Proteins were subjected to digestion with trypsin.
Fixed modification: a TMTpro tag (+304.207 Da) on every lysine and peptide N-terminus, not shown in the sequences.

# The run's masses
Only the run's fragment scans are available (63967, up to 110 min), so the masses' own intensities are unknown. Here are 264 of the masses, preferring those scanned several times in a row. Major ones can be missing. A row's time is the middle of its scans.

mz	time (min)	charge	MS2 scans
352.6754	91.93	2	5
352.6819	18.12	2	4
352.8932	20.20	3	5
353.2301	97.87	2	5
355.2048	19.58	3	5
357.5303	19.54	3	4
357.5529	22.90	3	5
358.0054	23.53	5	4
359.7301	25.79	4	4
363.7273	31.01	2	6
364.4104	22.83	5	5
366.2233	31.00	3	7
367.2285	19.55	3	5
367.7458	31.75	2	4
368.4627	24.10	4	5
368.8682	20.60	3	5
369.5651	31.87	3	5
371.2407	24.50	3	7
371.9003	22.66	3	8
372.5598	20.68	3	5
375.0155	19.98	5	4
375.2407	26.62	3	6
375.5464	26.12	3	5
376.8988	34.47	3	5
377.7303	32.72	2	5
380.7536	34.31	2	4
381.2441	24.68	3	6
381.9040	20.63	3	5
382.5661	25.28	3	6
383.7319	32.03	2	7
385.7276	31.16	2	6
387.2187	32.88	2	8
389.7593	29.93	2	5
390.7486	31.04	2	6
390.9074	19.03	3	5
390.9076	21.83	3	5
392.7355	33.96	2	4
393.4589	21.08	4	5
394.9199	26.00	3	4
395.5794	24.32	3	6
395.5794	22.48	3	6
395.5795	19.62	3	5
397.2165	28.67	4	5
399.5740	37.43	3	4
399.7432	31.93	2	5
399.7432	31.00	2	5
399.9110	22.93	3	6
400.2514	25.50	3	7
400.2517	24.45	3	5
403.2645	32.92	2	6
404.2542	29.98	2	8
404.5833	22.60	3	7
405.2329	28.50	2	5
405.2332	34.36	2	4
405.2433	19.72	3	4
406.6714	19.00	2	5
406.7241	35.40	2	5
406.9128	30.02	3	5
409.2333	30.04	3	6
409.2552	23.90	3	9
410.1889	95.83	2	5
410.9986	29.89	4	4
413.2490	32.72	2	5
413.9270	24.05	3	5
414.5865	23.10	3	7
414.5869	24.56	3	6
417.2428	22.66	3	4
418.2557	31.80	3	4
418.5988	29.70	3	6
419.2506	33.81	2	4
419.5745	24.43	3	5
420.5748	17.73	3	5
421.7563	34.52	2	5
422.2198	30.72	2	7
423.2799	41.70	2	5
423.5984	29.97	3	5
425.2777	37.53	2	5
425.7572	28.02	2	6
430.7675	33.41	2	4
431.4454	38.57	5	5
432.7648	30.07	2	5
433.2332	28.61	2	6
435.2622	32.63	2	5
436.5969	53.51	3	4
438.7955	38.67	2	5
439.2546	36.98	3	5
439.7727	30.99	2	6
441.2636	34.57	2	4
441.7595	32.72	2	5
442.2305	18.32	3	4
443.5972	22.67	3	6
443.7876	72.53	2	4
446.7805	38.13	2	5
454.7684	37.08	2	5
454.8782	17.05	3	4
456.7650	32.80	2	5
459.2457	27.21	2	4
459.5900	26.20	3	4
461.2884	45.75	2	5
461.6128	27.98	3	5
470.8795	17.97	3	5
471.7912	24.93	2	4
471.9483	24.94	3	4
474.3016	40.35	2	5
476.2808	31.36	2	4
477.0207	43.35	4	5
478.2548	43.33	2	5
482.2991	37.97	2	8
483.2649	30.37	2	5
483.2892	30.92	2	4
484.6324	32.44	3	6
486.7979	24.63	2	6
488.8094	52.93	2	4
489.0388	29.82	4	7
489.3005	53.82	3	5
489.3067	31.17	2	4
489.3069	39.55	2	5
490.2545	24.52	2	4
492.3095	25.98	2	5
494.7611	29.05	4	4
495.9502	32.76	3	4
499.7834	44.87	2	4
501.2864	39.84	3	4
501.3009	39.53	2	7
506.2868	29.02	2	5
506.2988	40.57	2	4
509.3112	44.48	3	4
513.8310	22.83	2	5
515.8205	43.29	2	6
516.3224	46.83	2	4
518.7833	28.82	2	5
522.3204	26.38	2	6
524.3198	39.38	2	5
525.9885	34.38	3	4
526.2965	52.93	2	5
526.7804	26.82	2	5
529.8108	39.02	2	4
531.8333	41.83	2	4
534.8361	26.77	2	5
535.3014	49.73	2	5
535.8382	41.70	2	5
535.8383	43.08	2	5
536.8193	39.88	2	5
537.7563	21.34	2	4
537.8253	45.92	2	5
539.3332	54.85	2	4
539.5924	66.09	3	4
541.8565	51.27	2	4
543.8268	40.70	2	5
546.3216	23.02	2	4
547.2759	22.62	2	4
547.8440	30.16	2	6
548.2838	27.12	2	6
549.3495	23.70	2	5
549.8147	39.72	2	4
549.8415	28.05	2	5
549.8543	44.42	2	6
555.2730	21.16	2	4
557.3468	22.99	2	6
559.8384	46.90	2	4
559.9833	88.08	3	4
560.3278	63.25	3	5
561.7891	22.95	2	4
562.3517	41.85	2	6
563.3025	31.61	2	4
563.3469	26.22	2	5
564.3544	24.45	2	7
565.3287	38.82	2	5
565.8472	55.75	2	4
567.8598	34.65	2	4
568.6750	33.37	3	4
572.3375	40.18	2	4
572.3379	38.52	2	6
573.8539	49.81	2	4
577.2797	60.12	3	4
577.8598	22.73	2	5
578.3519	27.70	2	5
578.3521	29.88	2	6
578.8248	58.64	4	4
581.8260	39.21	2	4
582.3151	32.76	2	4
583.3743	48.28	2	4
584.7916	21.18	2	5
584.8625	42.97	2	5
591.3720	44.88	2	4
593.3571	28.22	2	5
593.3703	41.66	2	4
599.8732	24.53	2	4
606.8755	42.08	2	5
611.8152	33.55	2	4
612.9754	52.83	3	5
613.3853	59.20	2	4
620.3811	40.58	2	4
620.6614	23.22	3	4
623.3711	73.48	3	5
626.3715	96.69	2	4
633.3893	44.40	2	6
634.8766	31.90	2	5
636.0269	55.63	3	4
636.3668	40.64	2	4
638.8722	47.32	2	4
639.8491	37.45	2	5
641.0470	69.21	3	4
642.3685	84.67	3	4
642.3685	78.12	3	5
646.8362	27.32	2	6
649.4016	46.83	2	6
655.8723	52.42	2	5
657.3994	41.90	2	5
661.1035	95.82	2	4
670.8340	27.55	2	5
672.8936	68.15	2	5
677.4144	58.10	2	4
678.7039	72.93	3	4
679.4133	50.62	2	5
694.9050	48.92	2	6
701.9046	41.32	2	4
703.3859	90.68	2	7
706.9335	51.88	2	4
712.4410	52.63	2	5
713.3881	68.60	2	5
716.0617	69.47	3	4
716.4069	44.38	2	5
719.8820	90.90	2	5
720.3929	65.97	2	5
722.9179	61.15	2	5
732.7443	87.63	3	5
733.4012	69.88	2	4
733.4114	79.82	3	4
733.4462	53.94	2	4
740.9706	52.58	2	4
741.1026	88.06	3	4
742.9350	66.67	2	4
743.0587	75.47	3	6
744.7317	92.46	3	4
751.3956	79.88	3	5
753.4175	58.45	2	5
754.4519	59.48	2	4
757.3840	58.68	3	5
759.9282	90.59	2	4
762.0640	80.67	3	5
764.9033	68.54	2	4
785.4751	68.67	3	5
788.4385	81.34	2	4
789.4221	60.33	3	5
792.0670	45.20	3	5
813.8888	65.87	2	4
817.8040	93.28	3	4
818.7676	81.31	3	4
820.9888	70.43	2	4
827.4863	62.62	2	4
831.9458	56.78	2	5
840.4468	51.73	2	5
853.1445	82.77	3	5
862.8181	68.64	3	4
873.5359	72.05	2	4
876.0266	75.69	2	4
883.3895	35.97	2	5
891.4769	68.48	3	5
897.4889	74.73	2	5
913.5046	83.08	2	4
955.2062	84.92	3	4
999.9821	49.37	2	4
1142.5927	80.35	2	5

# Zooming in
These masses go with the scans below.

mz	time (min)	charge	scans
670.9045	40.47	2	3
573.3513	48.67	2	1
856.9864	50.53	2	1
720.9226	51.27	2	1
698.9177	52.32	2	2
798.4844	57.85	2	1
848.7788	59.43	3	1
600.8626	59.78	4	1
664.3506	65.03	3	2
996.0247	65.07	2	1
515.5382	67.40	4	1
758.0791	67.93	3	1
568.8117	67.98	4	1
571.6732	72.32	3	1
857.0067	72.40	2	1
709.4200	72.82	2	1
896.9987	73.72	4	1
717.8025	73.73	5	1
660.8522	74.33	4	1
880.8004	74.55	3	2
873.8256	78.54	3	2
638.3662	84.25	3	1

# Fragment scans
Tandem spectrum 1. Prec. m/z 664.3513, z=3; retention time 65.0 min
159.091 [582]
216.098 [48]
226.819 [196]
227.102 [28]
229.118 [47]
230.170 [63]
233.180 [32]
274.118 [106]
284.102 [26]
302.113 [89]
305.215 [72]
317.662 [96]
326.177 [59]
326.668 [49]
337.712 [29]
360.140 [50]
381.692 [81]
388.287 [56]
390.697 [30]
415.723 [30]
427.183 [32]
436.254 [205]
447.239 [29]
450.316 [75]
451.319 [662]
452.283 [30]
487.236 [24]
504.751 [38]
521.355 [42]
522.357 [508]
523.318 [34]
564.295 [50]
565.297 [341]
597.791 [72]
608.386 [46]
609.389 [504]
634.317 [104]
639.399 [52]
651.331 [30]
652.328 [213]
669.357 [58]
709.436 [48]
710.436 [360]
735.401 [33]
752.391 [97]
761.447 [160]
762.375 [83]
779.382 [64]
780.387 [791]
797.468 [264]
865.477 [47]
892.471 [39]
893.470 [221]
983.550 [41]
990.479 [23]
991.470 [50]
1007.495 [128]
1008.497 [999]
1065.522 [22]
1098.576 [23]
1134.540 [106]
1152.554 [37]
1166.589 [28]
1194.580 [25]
Annotated peaks: 1008.497 -> b6 | 780.387 -> b4 | 451.319 -> y1 | 159.091 -> imm. W | 522.357 -> y2 | 609.389 -> y3 | 710.436 -> y4 | 565.297 -> b2 | 797.468 -> y5 | 893.470 -> b5 | 652.328 -> b3 | 436.254 -> b1 | 274.118 -> int. WS | 634.317 -> b3-H2O | 752.391 -> a4 | 302.113 -> int. DW | 762.375 -> b4-H2O | 305.215 -> cleaved tag | 991.470 -> b6-NH3 | 216.098 -> int. SQ | 865.477 -> a5 | 229.118 -> int. ID | 983.550 -> y6 | 1166.589 -> a7 | 1194.580 -> b7 | 990.479 -> b6-H2O | 1098.576 -> y7
Possible identities:
- MESQIDWSTSAK (confidence 99%)

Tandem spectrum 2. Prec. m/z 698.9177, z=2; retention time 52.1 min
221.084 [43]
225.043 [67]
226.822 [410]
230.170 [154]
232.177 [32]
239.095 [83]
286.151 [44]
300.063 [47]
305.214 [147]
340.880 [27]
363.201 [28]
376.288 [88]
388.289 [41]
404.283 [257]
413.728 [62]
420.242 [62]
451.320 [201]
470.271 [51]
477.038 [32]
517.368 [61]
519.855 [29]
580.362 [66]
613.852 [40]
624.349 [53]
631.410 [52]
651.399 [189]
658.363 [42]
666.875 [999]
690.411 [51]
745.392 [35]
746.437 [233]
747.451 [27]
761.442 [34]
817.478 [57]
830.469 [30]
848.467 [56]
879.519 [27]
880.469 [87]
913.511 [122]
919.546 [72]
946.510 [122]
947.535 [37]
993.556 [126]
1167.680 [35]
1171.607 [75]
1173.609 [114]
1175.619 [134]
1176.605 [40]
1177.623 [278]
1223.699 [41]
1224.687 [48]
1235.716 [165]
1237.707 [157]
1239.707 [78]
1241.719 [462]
Annotated peaks: 404.283 -> b1 | 746.437 -> b4 | 451.320 -> y1 | 651.399 -> y3 | 305.214 -> cleaved tag | 993.556 -> y6 | 946.510 -> b6 | 376.288 -> a1 | 880.469 -> y5 | 580.362 -> y2 | 517.368 -> b2 | 817.478 -> b5 | 631.410 -> b3 | 690.411 -> parent-NH3++
Possible identities:
- VLNDAEK (confidence 99%)

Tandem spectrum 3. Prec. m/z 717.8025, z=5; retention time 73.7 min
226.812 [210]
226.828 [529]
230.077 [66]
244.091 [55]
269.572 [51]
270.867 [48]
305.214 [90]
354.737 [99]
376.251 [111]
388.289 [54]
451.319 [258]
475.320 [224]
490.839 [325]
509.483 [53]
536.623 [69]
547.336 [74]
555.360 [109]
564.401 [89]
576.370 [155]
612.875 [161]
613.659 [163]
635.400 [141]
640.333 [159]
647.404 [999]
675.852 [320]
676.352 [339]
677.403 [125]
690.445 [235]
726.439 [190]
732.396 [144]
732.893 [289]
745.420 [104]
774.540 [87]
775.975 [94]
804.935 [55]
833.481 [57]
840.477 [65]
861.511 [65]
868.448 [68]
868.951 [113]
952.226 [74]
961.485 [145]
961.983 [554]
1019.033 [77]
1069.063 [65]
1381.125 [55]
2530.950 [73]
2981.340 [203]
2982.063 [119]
Annotated peaks: 676.352 -> b10++ isotope | 490.839 -> y3++ | 675.852 -> b10++ | 451.319 -> y1 | 726.439 -> y7++ | 612.875 -> y5++ | 640.333 -> b9++ | 961.485 -> b16++ | 732.396 -> b11++ | 868.951 -> b14++ isotope | 555.360 -> y4++ | 775.975 -> y8++ | 305.214 -> cleaved tag | 868.448 -> b14++
Possible identities:
- SVSRDEVMAALSGQEGIVVQDEPKK (confidence 90%)

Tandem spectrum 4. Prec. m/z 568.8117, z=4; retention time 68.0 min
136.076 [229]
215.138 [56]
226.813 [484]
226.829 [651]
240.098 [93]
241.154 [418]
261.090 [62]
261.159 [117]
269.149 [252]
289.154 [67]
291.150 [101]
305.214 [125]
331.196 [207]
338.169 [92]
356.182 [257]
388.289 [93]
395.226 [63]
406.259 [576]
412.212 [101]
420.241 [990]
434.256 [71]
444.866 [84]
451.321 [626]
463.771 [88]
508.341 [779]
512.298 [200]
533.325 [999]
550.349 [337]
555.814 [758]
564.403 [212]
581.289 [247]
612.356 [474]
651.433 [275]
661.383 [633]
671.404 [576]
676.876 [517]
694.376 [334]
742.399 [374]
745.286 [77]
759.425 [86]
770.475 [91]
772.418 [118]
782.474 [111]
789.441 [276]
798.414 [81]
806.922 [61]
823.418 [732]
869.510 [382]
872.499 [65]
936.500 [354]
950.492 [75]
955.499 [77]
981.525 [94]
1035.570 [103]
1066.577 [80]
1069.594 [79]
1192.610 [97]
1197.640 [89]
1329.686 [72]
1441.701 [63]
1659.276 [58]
Annotated peaks: 533.325 -> b2 | 420.241 -> b1 | 555.814 -> y7++ | 661.383 -> b3 | 451.321 -> y1 | 406.259 -> y4++ | 676.876 -> y9++ | 612.356 -> y8++ | 742.399 -> y10++ | 789.441 -> b4 | 512.298 -> y6++ | 305.214 -> cleaved tag | 772.418 -> b4-NH3 | 463.771 -> y5++ | 261.090 -> int. ME
Possible identities:
- DLQQMEISPDGFRK (confidence 99%)

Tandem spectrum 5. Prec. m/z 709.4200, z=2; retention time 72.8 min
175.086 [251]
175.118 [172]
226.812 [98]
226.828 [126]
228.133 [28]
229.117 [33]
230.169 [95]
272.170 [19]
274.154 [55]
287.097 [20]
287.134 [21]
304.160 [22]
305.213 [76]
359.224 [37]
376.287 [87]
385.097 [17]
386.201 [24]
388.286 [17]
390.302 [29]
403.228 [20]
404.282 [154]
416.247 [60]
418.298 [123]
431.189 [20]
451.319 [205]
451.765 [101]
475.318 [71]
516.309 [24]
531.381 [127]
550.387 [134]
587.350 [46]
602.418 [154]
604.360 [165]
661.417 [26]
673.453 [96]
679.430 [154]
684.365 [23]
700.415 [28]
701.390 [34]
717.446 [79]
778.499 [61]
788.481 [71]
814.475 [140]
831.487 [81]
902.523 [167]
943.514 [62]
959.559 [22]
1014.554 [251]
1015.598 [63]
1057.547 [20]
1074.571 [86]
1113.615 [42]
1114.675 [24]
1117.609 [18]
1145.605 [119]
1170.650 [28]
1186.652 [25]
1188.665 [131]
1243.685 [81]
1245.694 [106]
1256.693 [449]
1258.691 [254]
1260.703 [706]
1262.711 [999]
Annotated peaks: 1014.554 -> y9 | 175.118 -> y1 | 902.523 -> b6 | 604.360 -> b3 | 404.282 -> b1 | 814.475 -> y7 | 376.287 -> a1 | 831.487 -> b5 | 717.446 -> b4 | 305.213 -> cleaved tag | 475.318 -> b2 | 1015.598 -> b7 | 943.514 -> y8 | 587.350 -> y5 | 701.390 -> y6 | 700.415 -> parent-H2O++ | 1114.675 -> b8 | 516.309 -> y4 | 386.201 -> y3-NH3 | 684.365 -> y6-NH3 | 304.160 -> y2 | 287.134 -> y2-NH3 | 403.228 -> y3
Possible identities:
- VAELNALVER (confidence 99%)

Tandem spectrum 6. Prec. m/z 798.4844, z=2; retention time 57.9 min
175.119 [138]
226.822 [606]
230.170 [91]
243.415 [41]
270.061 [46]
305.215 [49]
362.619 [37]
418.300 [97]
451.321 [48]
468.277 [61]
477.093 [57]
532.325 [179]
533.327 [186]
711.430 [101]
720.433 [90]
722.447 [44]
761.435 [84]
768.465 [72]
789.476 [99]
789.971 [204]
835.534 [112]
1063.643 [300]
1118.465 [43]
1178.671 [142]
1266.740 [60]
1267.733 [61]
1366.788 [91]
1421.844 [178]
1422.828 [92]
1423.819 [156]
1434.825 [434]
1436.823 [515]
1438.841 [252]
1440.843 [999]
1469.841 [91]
Annotated peaks: 1063.643 -> y6 | 789.971 -> parent-NH3++ | 533.327 -> b2 | 532.325 -> y6++ | 1421.844 -> b7 | 1178.671 -> y7 | 175.119 -> y1 | 835.534 -> y4 | 711.430 -> b7++ | 789.476 -> parent-H2O++ | 418.300 -> b1 | 761.435 -> b4 | 305.215 -> cleaved tag | 722.447 -> y3
Possible identities:
- LDVEIKDR (confidence 95%)

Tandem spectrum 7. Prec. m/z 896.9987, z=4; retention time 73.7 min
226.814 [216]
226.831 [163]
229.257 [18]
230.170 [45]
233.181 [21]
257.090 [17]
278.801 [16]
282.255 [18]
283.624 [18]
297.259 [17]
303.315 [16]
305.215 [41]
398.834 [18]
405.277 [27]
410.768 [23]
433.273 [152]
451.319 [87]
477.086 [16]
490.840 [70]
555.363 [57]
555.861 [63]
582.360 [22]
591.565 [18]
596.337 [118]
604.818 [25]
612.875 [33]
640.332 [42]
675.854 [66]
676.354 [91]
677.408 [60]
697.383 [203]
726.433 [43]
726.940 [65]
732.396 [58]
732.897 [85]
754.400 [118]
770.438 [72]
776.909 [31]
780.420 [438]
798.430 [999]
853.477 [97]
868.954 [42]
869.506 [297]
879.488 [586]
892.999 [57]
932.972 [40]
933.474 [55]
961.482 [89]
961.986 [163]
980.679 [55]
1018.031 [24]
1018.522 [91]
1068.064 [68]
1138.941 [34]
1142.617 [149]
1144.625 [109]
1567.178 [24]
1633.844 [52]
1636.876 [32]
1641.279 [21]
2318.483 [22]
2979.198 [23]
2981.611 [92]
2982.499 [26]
Same neutral mass as scan 3, at another charge and at about the same time. The peaks in common include that scan's b10++, b11++, b16++, y1, y3++, y4++, y5++ and y7++.
Annotated peaks: 961.986 -> b16++ isotope | 676.354 -> b10++ isotope | 961.482 -> b16++ | 451.319 -> y1 | 732.897 -> b11++ isotope | 490.840 -> y3++ | 675.854 -> b10++ | 726.940 -> y7++ isotope | 555.861 -> y4++ isotope | 732.396 -> b11++ | 555.363 -> y4++ | 980.679 -> y3 | 933.474 -> b15++ isotope | 726.433 -> y7++ | 640.332 -> b9++ | 305.215 -> cleaved tag | 932.972 -> b15++ | 612.875 -> y5++ | 604.818 -> b8++ | 1018.031 -> b17++
Possible identities:
- SVSRDEVMAALSGQEGIVVQDEPKK (confidence 90%)

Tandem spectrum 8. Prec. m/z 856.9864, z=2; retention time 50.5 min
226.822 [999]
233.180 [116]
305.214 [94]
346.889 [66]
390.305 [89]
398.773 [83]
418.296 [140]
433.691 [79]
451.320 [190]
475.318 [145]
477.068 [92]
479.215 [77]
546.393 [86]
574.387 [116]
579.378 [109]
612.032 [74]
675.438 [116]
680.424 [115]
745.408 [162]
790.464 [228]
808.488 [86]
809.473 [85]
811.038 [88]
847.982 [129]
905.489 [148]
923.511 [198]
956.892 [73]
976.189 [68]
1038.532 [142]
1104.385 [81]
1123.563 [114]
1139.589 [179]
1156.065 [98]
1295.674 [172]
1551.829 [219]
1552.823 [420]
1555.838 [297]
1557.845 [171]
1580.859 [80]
Annotated peaks: 790.464 -> b5 | 923.511 -> y5 | 451.320 -> y1 | 1139.589 -> y7 | 1295.674 -> y9 | 905.489 -> b6 | 475.318 -> b2 | 1038.532 -> y6 | 418.296 -> b1 | 847.982 -> parent-H2O++ | 574.387 -> b3 | 675.438 -> b4 | 680.424 -> y3 | 579.378 -> y2 | 305.214 -> cleaved tag | 390.305 -> a1 | 546.393 -> a3 | 808.488 -> y4
Possible identities:
- LGVTN(deam)DQTQK (confidence 99%)

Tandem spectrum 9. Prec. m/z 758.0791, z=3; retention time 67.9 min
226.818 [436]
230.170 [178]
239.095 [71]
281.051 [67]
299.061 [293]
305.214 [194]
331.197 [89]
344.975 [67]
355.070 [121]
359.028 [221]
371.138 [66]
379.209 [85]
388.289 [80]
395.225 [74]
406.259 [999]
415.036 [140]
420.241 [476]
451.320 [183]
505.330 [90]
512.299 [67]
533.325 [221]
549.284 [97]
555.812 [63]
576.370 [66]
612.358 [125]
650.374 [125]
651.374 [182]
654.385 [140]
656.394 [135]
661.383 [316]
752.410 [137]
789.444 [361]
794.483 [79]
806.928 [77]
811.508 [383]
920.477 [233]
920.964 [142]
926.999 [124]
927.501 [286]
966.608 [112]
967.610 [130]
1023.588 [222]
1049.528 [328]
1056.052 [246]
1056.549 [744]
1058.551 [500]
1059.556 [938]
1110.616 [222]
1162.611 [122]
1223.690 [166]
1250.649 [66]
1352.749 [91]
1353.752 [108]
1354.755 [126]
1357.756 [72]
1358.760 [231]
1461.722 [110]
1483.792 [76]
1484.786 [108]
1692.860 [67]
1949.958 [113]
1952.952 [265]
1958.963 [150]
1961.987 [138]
Same neutral mass as scan 4, at another charge and at about the same time. The peaks in common include scan 4's b2, b3, b4, y1, y4++, y6++, y7++ and y8++.
Annotated peaks: 406.259 -> y4++ | 420.241 -> b1 | 811.508 -> y4 | 789.444 -> b4 | 1049.528 -> b6 | 661.383 -> b3 | 920.477 -> b5 | 1110.616 -> y7 | 1023.588 -> y6 | 533.325 -> b2 | 305.214 -> cleaved tag | 451.320 -> y1 | 752.410 -> parent-NH3+++ | 1354.755 -> y9 2nd isotope | 612.358 -> y8++ | 926.999 -> y13++ | 1162.611 -> b7 | 1461.722 -> b10 | 1353.752 -> y9 isotope | 1484.786 -> y10 isotope | 1352.749 -> y9 | 505.330 -> a2 | 794.483 -> y4-NH3 | 1483.792 -> y10 | 512.299 -> y6++ | 555.812 -> y7++
Possible identities:
- DLQQMEISPDGFRK (confidence 99%)

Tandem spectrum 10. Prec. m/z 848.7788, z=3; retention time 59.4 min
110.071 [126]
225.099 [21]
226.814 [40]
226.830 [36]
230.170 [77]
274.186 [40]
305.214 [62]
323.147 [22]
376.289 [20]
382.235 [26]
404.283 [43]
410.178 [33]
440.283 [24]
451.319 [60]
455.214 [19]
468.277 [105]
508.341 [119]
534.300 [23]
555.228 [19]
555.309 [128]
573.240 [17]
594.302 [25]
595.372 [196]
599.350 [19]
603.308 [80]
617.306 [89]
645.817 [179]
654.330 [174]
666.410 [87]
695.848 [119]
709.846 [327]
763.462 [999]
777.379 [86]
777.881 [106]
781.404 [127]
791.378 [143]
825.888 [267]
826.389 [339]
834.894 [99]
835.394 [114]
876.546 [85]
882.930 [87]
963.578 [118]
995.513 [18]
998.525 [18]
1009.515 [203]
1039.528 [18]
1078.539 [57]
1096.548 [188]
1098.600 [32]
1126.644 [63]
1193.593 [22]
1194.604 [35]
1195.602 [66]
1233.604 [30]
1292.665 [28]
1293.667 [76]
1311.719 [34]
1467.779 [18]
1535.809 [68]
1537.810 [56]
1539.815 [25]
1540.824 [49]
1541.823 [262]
Annotated peaks: 763.462 -> y5 | 826.389 -> b12-H2O++ isotope | 709.846 -> b10++ | 825.888 -> b12-H2O++ | 1009.515 -> b6 | 595.372 -> y3 | 1096.548 -> b7 | 645.817 -> b9++ | 791.378 -> b11++ | 555.309 -> b2 | 781.404 -> b4 | 110.071 -> imm. H | 508.341 -> y2 | 963.578 -> y7 | 835.394 -> b12++ isotope | 468.277 -> b1 | 834.894 -> b12++ | 617.306 -> b8++ | 882.930 -> b13-NH3++ | 666.410 -> y4 | 876.546 -> y6 | 1535.809 -> y12 | 1126.644 -> y8 | 305.214 -> cleaved tag | 451.319 -> y1 | 1078.539 -> b7-H2O | 1311.719 -> y10 | 410.178 -> int. SHGQ | 1233.604 -> b8 | 382.235 -> y5++ | 440.283 -> a1 | 323.147 -> int. HGQ | 225.099 -> int. SH | 455.214 -> int. PELD | 995.513 -> y16++
Possible identities:
- YSPELDSHGQYSLPASGK (confidence 99%)

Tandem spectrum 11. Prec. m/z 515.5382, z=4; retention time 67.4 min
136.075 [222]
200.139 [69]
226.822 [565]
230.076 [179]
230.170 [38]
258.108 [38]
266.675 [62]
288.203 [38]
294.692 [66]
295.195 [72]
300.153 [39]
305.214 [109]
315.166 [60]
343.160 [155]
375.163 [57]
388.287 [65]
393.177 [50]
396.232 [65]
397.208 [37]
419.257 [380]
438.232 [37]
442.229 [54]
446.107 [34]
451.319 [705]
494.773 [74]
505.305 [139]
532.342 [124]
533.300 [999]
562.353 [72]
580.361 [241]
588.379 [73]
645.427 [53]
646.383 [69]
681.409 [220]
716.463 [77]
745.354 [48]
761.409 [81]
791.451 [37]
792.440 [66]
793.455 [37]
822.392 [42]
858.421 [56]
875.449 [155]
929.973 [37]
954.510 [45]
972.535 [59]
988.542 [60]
Annotated peaks: 533.300 -> b2 | 451.319 -> y1 | 419.257 -> b1 | 580.361 -> y2 | 136.075 -> imm. Y | 681.409 -> y3 | 230.076 -> int. DN | 875.449 -> b5 | 343.160 -> int. NLD | 505.305 -> a2 | 305.214 -> cleaved tag | 761.409 -> b4 | 562.353 -> y2-H2O | 646.383 -> b3 | 792.440 -> y4-NH3 | 396.232 -> y4-H2O++ | 988.542 -> b6 | 972.535 -> y5 | 375.163 -> int. YQT-H2O | 858.421 -> b5-NH3 | 442.229 -> int. DNLV | 393.177 -> int. YQT | 791.451 -> y4-H2O
Possible identities:
- NNLDNLVYQTEK (confidence 99%)

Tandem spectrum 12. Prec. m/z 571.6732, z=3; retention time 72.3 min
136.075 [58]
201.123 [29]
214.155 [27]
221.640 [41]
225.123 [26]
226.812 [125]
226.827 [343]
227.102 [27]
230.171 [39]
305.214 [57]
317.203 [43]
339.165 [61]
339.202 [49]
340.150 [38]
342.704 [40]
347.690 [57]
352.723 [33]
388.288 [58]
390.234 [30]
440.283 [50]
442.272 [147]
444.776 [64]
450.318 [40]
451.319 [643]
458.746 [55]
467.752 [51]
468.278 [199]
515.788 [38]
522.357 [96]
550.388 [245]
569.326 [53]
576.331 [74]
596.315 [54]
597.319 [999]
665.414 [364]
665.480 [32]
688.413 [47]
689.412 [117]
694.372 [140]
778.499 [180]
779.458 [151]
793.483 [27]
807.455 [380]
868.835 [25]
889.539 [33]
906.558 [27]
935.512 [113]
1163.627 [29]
Annotated peaks: 597.319 -> b2 | 451.319 -> y1 | 807.455 -> b4 | 665.414 -> y3 | 550.388 -> y2 | 468.278 -> b1 | 778.499 -> y4 | 779.458 -> a4 | 694.372 -> b3 | 935.512 -> b5 | 444.776 -> y5-H2O++ | 136.075 -> imm. Y | 305.214 -> cleaved tag | 569.326 -> a2 | 440.283 -> a1 | 339.202 -> int. PIQ | 889.539 -> y5-NH3 | 1163.627 -> b7 | 227.102 -> int. EP | 906.558 -> y5
Possible identities:
- YEPIQIDVK (confidence 99%)

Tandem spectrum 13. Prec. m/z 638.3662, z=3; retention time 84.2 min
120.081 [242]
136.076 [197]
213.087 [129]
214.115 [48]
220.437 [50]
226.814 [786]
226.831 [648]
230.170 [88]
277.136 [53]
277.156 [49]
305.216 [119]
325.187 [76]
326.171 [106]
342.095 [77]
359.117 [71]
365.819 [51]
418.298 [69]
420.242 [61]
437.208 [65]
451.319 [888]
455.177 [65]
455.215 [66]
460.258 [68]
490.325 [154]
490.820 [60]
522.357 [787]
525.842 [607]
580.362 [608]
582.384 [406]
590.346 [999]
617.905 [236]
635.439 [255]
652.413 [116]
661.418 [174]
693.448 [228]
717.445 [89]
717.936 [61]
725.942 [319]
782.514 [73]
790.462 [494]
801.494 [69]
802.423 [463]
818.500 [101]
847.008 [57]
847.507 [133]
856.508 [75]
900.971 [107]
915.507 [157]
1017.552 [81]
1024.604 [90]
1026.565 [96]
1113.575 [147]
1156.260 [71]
Annotated peaks: 590.346 -> b3 | 451.319 -> y1 | 522.357 -> y2 | 802.423 -> b5 | 635.439 -> y3 | 120.081 -> imm. F | 915.507 -> b6 | 1113.575 -> b8-H2O | 305.216 -> cleaved tag | 326.171 -> int. PDL | 782.514 -> y4 | 455.215 -> int. PDLE | 420.242 -> b1
Possible identities:
- DVAPDLESFIAK (confidence 98%)

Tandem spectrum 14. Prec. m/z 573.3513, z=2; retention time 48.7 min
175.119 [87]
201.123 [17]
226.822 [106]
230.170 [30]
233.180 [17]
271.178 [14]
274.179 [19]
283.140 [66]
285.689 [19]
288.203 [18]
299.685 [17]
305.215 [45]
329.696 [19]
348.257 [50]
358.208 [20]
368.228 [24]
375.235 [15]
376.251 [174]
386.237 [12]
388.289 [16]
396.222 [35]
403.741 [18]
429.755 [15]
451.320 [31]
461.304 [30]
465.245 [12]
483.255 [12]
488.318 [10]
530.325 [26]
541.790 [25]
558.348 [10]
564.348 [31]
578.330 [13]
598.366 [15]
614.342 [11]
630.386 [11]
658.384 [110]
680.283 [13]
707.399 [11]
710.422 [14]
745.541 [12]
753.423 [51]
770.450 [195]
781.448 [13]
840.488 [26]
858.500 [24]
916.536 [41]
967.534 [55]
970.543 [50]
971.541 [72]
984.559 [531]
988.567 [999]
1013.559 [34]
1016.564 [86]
Annotated peaks: 770.450 -> y7 | 376.251 -> b1 | 658.384 -> b4 | 175.119 -> y1 | 283.140 -> int. PGQ | 753.423 -> y7-NH3 | 348.257 -> a1 | 305.215 -> cleaved tag | 396.222 -> int. PGQI | 564.348 -> parent-H2O++ | 840.488 -> b6-H2O | 530.325 -> b3 | 858.500 -> b6 | 358.208 -> y3-NH3 | 288.203 -> y2 | 299.685 -> y5-H2O++ | 598.366 -> y5-H2O | 375.235 -> y3 | 271.178 -> y2-NH3 | 483.255 -> int. PGQIS | 630.386 -> a4 | 488.318 -> y4
Possible identities:
- APGQISIR (confidence 99%)

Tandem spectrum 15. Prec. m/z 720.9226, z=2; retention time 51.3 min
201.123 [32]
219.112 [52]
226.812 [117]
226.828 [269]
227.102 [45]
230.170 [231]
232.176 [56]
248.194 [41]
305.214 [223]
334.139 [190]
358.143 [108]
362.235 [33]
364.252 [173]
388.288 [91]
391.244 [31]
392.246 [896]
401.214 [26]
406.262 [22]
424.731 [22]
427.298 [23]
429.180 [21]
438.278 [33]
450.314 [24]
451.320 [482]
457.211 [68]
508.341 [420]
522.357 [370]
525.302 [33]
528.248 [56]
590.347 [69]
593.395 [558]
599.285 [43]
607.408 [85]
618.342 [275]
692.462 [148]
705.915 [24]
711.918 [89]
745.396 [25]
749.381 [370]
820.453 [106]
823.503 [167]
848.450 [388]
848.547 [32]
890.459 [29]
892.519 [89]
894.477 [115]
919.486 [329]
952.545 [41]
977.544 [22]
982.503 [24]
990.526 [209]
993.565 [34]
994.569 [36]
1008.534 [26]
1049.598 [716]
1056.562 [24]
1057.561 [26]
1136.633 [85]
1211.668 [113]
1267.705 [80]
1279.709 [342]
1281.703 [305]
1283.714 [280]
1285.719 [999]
Annotated peaks: 392.246 -> b1 | 1049.598 -> y7 | 593.395 -> y3 | 451.320 -> y1 | 848.450 -> b5 | 522.357 -> y2 | 749.381 -> b4 | 919.486 -> b6 | 618.342 -> b3 | 305.214 -> cleaved tag | 990.526 -> b7 | 364.252 -> a1 | 823.503 -> y5 | 692.462 -> y4 | 358.143 -> int. PEM | 820.453 -> a5 | 711.918 -> parent-H2O++ | 590.347 -> a3 | 457.211 -> int. PEMV | 528.248 -> int. PEMVA | 227.102 -> int. PE | 599.285 -> int. PEMVAA | 952.545 -> y6 | 525.302 -> y7++
Possible identities:
- SPEMVAAK (confidence 99%)

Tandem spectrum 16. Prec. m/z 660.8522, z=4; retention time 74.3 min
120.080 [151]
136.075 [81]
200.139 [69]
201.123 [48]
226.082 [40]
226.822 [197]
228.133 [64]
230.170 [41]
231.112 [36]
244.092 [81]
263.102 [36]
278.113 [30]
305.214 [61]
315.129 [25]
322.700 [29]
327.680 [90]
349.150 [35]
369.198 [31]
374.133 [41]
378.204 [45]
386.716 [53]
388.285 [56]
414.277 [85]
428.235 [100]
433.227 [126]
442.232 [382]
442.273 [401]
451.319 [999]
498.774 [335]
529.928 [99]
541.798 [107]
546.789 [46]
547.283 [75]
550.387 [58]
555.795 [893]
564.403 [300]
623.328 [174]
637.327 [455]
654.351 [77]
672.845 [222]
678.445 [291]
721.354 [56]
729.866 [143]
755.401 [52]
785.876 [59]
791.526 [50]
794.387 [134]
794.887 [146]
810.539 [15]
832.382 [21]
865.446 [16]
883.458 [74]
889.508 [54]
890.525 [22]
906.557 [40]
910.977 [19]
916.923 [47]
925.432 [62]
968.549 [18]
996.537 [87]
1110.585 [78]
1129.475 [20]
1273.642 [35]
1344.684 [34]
Annotated peaks: 451.319 -> y1 | 555.795 -> b7++ | 637.327 -> b8++ | 442.273 -> b1 | 442.232 -> b5++ | 498.774 -> b6++ | 564.403 -> y2 | 678.445 -> y3 | 672.845 -> b9++ | 120.080 -> imm. F | 794.887 -> b11++ isotope | 729.866 -> b10++ | 794.387 -> b11++ | 433.227 -> b5-H2O++ | 327.680 -> b3++ | 996.537 -> b6 | 414.277 -> a1 | 244.092 -> int. NE | 136.075 -> imm. Y | 1110.585 -> b7 | 654.351 -> b3 | 547.283 -> b7-NH3++ | 883.458 -> b5 | 200.139 -> int. LN-CO | 228.133 -> int. LN | 925.432 -> b13++ | 305.214 -> cleaved tag | 785.876 -> b11-NH3++ | 721.354 -> b10-NH3++ | 755.401 -> b4 | 791.526 -> y4 | 916.923 -> b13-NH3++ | 546.789 -> b7-H2O++ | 378.204 -> b4++ | 226.082 -> int. NE-H2O | 906.557 -> y5 | 263.102 -> int. FD | 349.150 -> int. NYA | 1273.642 -> b8 | 1344.684 -> b9 | 369.198 -> b4-H2O++ | 278.113 -> int. NY | 315.129 -> int. ANE | 968.549 -> a6 | 865.446 -> b5-H2O
Possible identities:
- HPDTQLNYANEFDLNIK (confidence 99%)

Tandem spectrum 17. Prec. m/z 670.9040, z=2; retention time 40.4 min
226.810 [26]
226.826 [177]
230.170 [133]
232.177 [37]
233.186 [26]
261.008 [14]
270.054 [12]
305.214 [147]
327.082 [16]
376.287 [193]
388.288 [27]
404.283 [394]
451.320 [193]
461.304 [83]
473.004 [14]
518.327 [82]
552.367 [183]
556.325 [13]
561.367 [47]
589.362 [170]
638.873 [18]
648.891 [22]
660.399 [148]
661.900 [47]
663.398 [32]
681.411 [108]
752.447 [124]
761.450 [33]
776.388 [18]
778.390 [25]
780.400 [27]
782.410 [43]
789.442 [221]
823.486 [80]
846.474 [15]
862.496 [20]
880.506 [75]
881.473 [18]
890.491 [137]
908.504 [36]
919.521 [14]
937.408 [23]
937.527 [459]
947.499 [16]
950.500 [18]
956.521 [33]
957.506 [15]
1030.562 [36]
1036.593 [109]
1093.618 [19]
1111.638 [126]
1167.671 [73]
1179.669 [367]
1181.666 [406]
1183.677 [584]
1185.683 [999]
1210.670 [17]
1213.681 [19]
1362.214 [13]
Annotated peaks: 937.527 -> y7 | 404.283 -> b1 | 789.442 -> b6 | 376.287 -> a1 | 451.320 -> y1 | 552.367 -> y2 | 589.362 -> b4 | 660.399 -> b5 | 305.214 -> cleaved tag | 890.491 -> b7 | 752.447 -> y4 | 681.411 -> y3 | 461.304 -> b2 | 518.327 -> b3 | 823.486 -> y5 | 880.506 -> y6 | 561.367 -> a4 | 661.900 -> parent-H2O++ | 761.450 -> a6 | 663.398 -> y3-H2O | 862.496 -> y6-H2O | 919.521 -> y7-H2O
Possible identities:
- VGGAAQ(deam)TK (confidence 99%)

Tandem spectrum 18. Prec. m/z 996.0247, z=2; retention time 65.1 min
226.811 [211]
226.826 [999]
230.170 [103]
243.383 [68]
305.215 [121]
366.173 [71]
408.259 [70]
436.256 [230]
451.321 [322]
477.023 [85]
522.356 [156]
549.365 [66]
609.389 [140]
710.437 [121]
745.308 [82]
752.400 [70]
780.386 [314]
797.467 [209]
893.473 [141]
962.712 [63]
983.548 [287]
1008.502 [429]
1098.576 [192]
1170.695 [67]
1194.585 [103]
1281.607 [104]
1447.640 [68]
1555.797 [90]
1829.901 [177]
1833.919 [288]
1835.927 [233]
The same neutral mass as scan 1, in a different charge state and at about the same time. Recurring here: that scan's b7, y1, y2, y3, y4, y5, y6 and y7.
Annotated peaks: 1008.502 -> b6 | 451.321 -> y1 | 780.386 -> b4 | 983.548 -> y6 | 436.256 -> b1 | 797.467 -> y5 | 1098.576 -> y7 | 522.356 -> y2 | 893.473 -> b5 | 609.389 -> y3 | 710.437 -> y4 | 305.215 -> cleaved tag | 1281.607 -> b8 | 1194.585 -> b7 | 1555.797 -> y11 | 408.259 -> a1
Possible identities:
- MESQIDWSTSAK (confidence 99%)

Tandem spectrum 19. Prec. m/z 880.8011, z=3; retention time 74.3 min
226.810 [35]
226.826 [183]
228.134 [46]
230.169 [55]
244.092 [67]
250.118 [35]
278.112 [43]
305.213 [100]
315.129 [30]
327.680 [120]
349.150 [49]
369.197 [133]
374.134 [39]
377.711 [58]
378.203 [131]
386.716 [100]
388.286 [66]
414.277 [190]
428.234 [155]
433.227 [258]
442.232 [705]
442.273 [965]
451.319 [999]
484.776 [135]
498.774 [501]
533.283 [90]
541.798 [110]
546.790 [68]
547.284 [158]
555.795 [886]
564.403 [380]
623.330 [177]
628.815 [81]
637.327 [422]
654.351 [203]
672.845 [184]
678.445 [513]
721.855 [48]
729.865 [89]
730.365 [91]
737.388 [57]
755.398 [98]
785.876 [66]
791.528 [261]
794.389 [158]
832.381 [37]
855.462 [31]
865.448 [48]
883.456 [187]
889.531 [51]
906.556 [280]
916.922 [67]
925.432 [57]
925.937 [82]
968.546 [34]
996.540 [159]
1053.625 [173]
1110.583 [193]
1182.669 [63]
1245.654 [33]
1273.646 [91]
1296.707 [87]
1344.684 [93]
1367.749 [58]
The same neutral mass as scan 16, in a different charge state and at about the same time. The peaks in common include that scan's b10++, b11++, b13++, y1, y2, y3, y4 and y5.
Annotated peaks: 451.319 -> y1 | 442.273 -> b1 | 555.795 -> b7++ | 442.232 -> b5++ | 678.445 -> y3 | 498.774 -> b6++ | 637.327 -> b8++ | 564.403 -> y2 | 906.556 -> y5 | 791.528 -> y4 | 433.227 -> b5-H2O++ | 654.351 -> b3 | 1110.583 -> b7 | 414.277 -> a1 | 883.456 -> b5 | 672.845 -> b9++ | 1053.625 -> y6 | 996.540 -> b6 | 794.389 -> b11++ | 547.284 -> b7-NH3++ | 369.197 -> b4-H2O++ | 378.203 -> b4++ | 327.680 -> b3++ | 305.213 -> cleaved tag | 755.398 -> b4 | 1344.684 -> b9 | 1273.646 -> b8 | 730.365 -> b10++ isotope | 729.865 -> b10++ | 1296.707 -> y8 | 925.937 -> b13++ isotope | 628.815 -> b8-NH3++ | 546.790 -> b7-H2O++ | 916.922 -> b13-NH3++ | 244.092 -> int. NE | 785.876 -> b11-NH3++ | 1182.669 -> y7 | 1367.749 -> y9 | 737.388 -> b4-H2O | 925.432 -> b13++ | 889.531 -> y5-NH3 | 349.150 -> int. NYA | 865.448 -> b5-H2O | 228.134 -> int. LN | 278.112 -> int. NY | 250.118 -> int. NY-CO | 968.546 -> a6 | 1245.654 -> a8 | 855.462 -> a5 | 315.129 -> int. ANE
Possible identities:
- HPDTQLNYANEFDLNIK (confidence 99%)

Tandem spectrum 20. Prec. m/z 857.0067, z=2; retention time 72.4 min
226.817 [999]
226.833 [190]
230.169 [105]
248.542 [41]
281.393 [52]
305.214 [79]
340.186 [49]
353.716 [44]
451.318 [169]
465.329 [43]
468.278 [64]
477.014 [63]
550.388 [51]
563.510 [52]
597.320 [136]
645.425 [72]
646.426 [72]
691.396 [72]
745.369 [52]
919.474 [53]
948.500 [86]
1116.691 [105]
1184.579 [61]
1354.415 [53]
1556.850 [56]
The same neutral mass as scan 12, at another charge and at about the same time. Shared peaks include that scan's b1, b2, y1 and y2.
Annotated peaks: 451.318 -> y1 | 597.320 -> b2 | 1116.691 -> y7 | 305.214 -> cleaved tag | 468.278 -> b1 | 550.388 -> y2
Possible identities:
- YEPIQIDVK (confidence 98%)

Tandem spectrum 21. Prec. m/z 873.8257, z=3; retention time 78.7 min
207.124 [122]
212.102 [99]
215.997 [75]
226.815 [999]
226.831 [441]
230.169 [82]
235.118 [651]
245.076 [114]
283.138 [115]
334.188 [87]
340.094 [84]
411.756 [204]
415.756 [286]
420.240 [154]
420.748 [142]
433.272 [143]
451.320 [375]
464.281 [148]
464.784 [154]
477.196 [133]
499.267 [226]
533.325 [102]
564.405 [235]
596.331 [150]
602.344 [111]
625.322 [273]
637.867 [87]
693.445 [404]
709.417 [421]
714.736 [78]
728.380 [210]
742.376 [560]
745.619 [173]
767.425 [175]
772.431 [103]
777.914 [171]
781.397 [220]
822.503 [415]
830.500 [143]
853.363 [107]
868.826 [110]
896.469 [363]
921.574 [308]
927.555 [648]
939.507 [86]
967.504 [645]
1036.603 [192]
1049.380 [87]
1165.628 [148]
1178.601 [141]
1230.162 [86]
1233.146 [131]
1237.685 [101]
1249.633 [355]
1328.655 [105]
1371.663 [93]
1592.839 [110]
Annotated peaks: 927.555 -> y5 | 709.417 -> b3 | 822.503 -> b4 | 693.445 -> y3 | 451.320 -> y1 | 921.574 -> b5 | 415.756 -> y4++ | 564.405 -> y2 | 1036.603 -> b6 | 464.784 -> y5++ isotope | 596.331 -> b2 | 464.281 -> y5++ | 1165.628 -> b7 | 433.272 -> b1 | 830.500 -> y4
Possible identities:
- QYLIVDEAQNLTPHEIK (confidence 99%)

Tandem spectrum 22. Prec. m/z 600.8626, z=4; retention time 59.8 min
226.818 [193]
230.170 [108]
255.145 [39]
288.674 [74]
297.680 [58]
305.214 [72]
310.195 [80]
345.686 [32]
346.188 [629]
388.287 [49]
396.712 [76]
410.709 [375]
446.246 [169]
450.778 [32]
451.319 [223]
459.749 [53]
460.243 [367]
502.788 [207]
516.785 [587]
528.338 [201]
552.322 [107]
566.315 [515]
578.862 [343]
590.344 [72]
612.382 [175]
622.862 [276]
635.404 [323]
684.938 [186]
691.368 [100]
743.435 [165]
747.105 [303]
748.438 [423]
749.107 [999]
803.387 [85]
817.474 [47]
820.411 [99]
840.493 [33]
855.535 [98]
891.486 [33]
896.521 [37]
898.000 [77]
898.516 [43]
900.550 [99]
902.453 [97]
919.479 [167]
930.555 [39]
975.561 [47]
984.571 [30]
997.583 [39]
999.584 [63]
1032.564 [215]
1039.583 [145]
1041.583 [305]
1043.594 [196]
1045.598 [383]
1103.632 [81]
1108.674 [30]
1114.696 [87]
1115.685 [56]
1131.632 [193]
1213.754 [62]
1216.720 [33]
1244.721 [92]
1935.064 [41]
Annotated peaks: 346.188 -> b3++ | 516.785 -> b6++ | 566.315 -> b7++ | 410.709 -> b4++ | 460.243 -> b5++ | 578.862 -> y5++ | 635.404 -> y6++ | 622.862 -> b8++ | 451.319 -> y1 | 1032.564 -> b6 | 528.338 -> y4++ | 1131.632 -> b7 | 684.938 -> y7++ | 919.479 -> b5 | 691.368 -> b3 | 820.411 -> b4 | 855.535 -> y10++ | 902.453 -> b5-NH3 | 1244.721 -> b8 | 803.387 -> b4-NH3 | 1103.632 -> a7 | 288.674 -> b2++ | 305.214 -> cleaved tag | 975.561 -> b12++ | 1216.720 -> a8 | 891.486 -> a5
Possible identities:
- RDDEVIVLTGKDK (confidence 99%)

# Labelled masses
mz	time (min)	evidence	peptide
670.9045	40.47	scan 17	VGGAAQ(deam)TK
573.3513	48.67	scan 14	APGQISIR
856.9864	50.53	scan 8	LGVTN(deam)DQTQK
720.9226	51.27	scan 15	SPEMVAAK
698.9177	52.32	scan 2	VLNDAEK
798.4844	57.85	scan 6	LDVEIKDR
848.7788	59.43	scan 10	YSPELDSHGQYSLPASGK
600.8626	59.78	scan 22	RDDEVIVLTGKDK
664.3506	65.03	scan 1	MESQIDWSTSAK
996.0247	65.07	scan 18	MESQIDWSTSAK
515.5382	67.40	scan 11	NNLDNLVYQTEK
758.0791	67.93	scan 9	DLQQMEISPDGFRK
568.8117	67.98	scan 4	DLQQMEISPDGFRK
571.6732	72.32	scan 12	YEPIQIDVK
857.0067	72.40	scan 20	YEPIQIDVK
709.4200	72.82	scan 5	VAELNALVER
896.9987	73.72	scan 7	SVSRDEVMAALSGQEGIVVQDEPKK
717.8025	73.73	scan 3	SVSRDEVMAALSGQEGIVVQDEPKK
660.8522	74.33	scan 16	HPDTQLNYANEFDLNIK
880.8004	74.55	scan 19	HPDTQLNYANEFDLNIK
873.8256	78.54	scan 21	QYLIVDEAQNLTPHEIK
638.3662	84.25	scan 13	DVAPDLESFIAK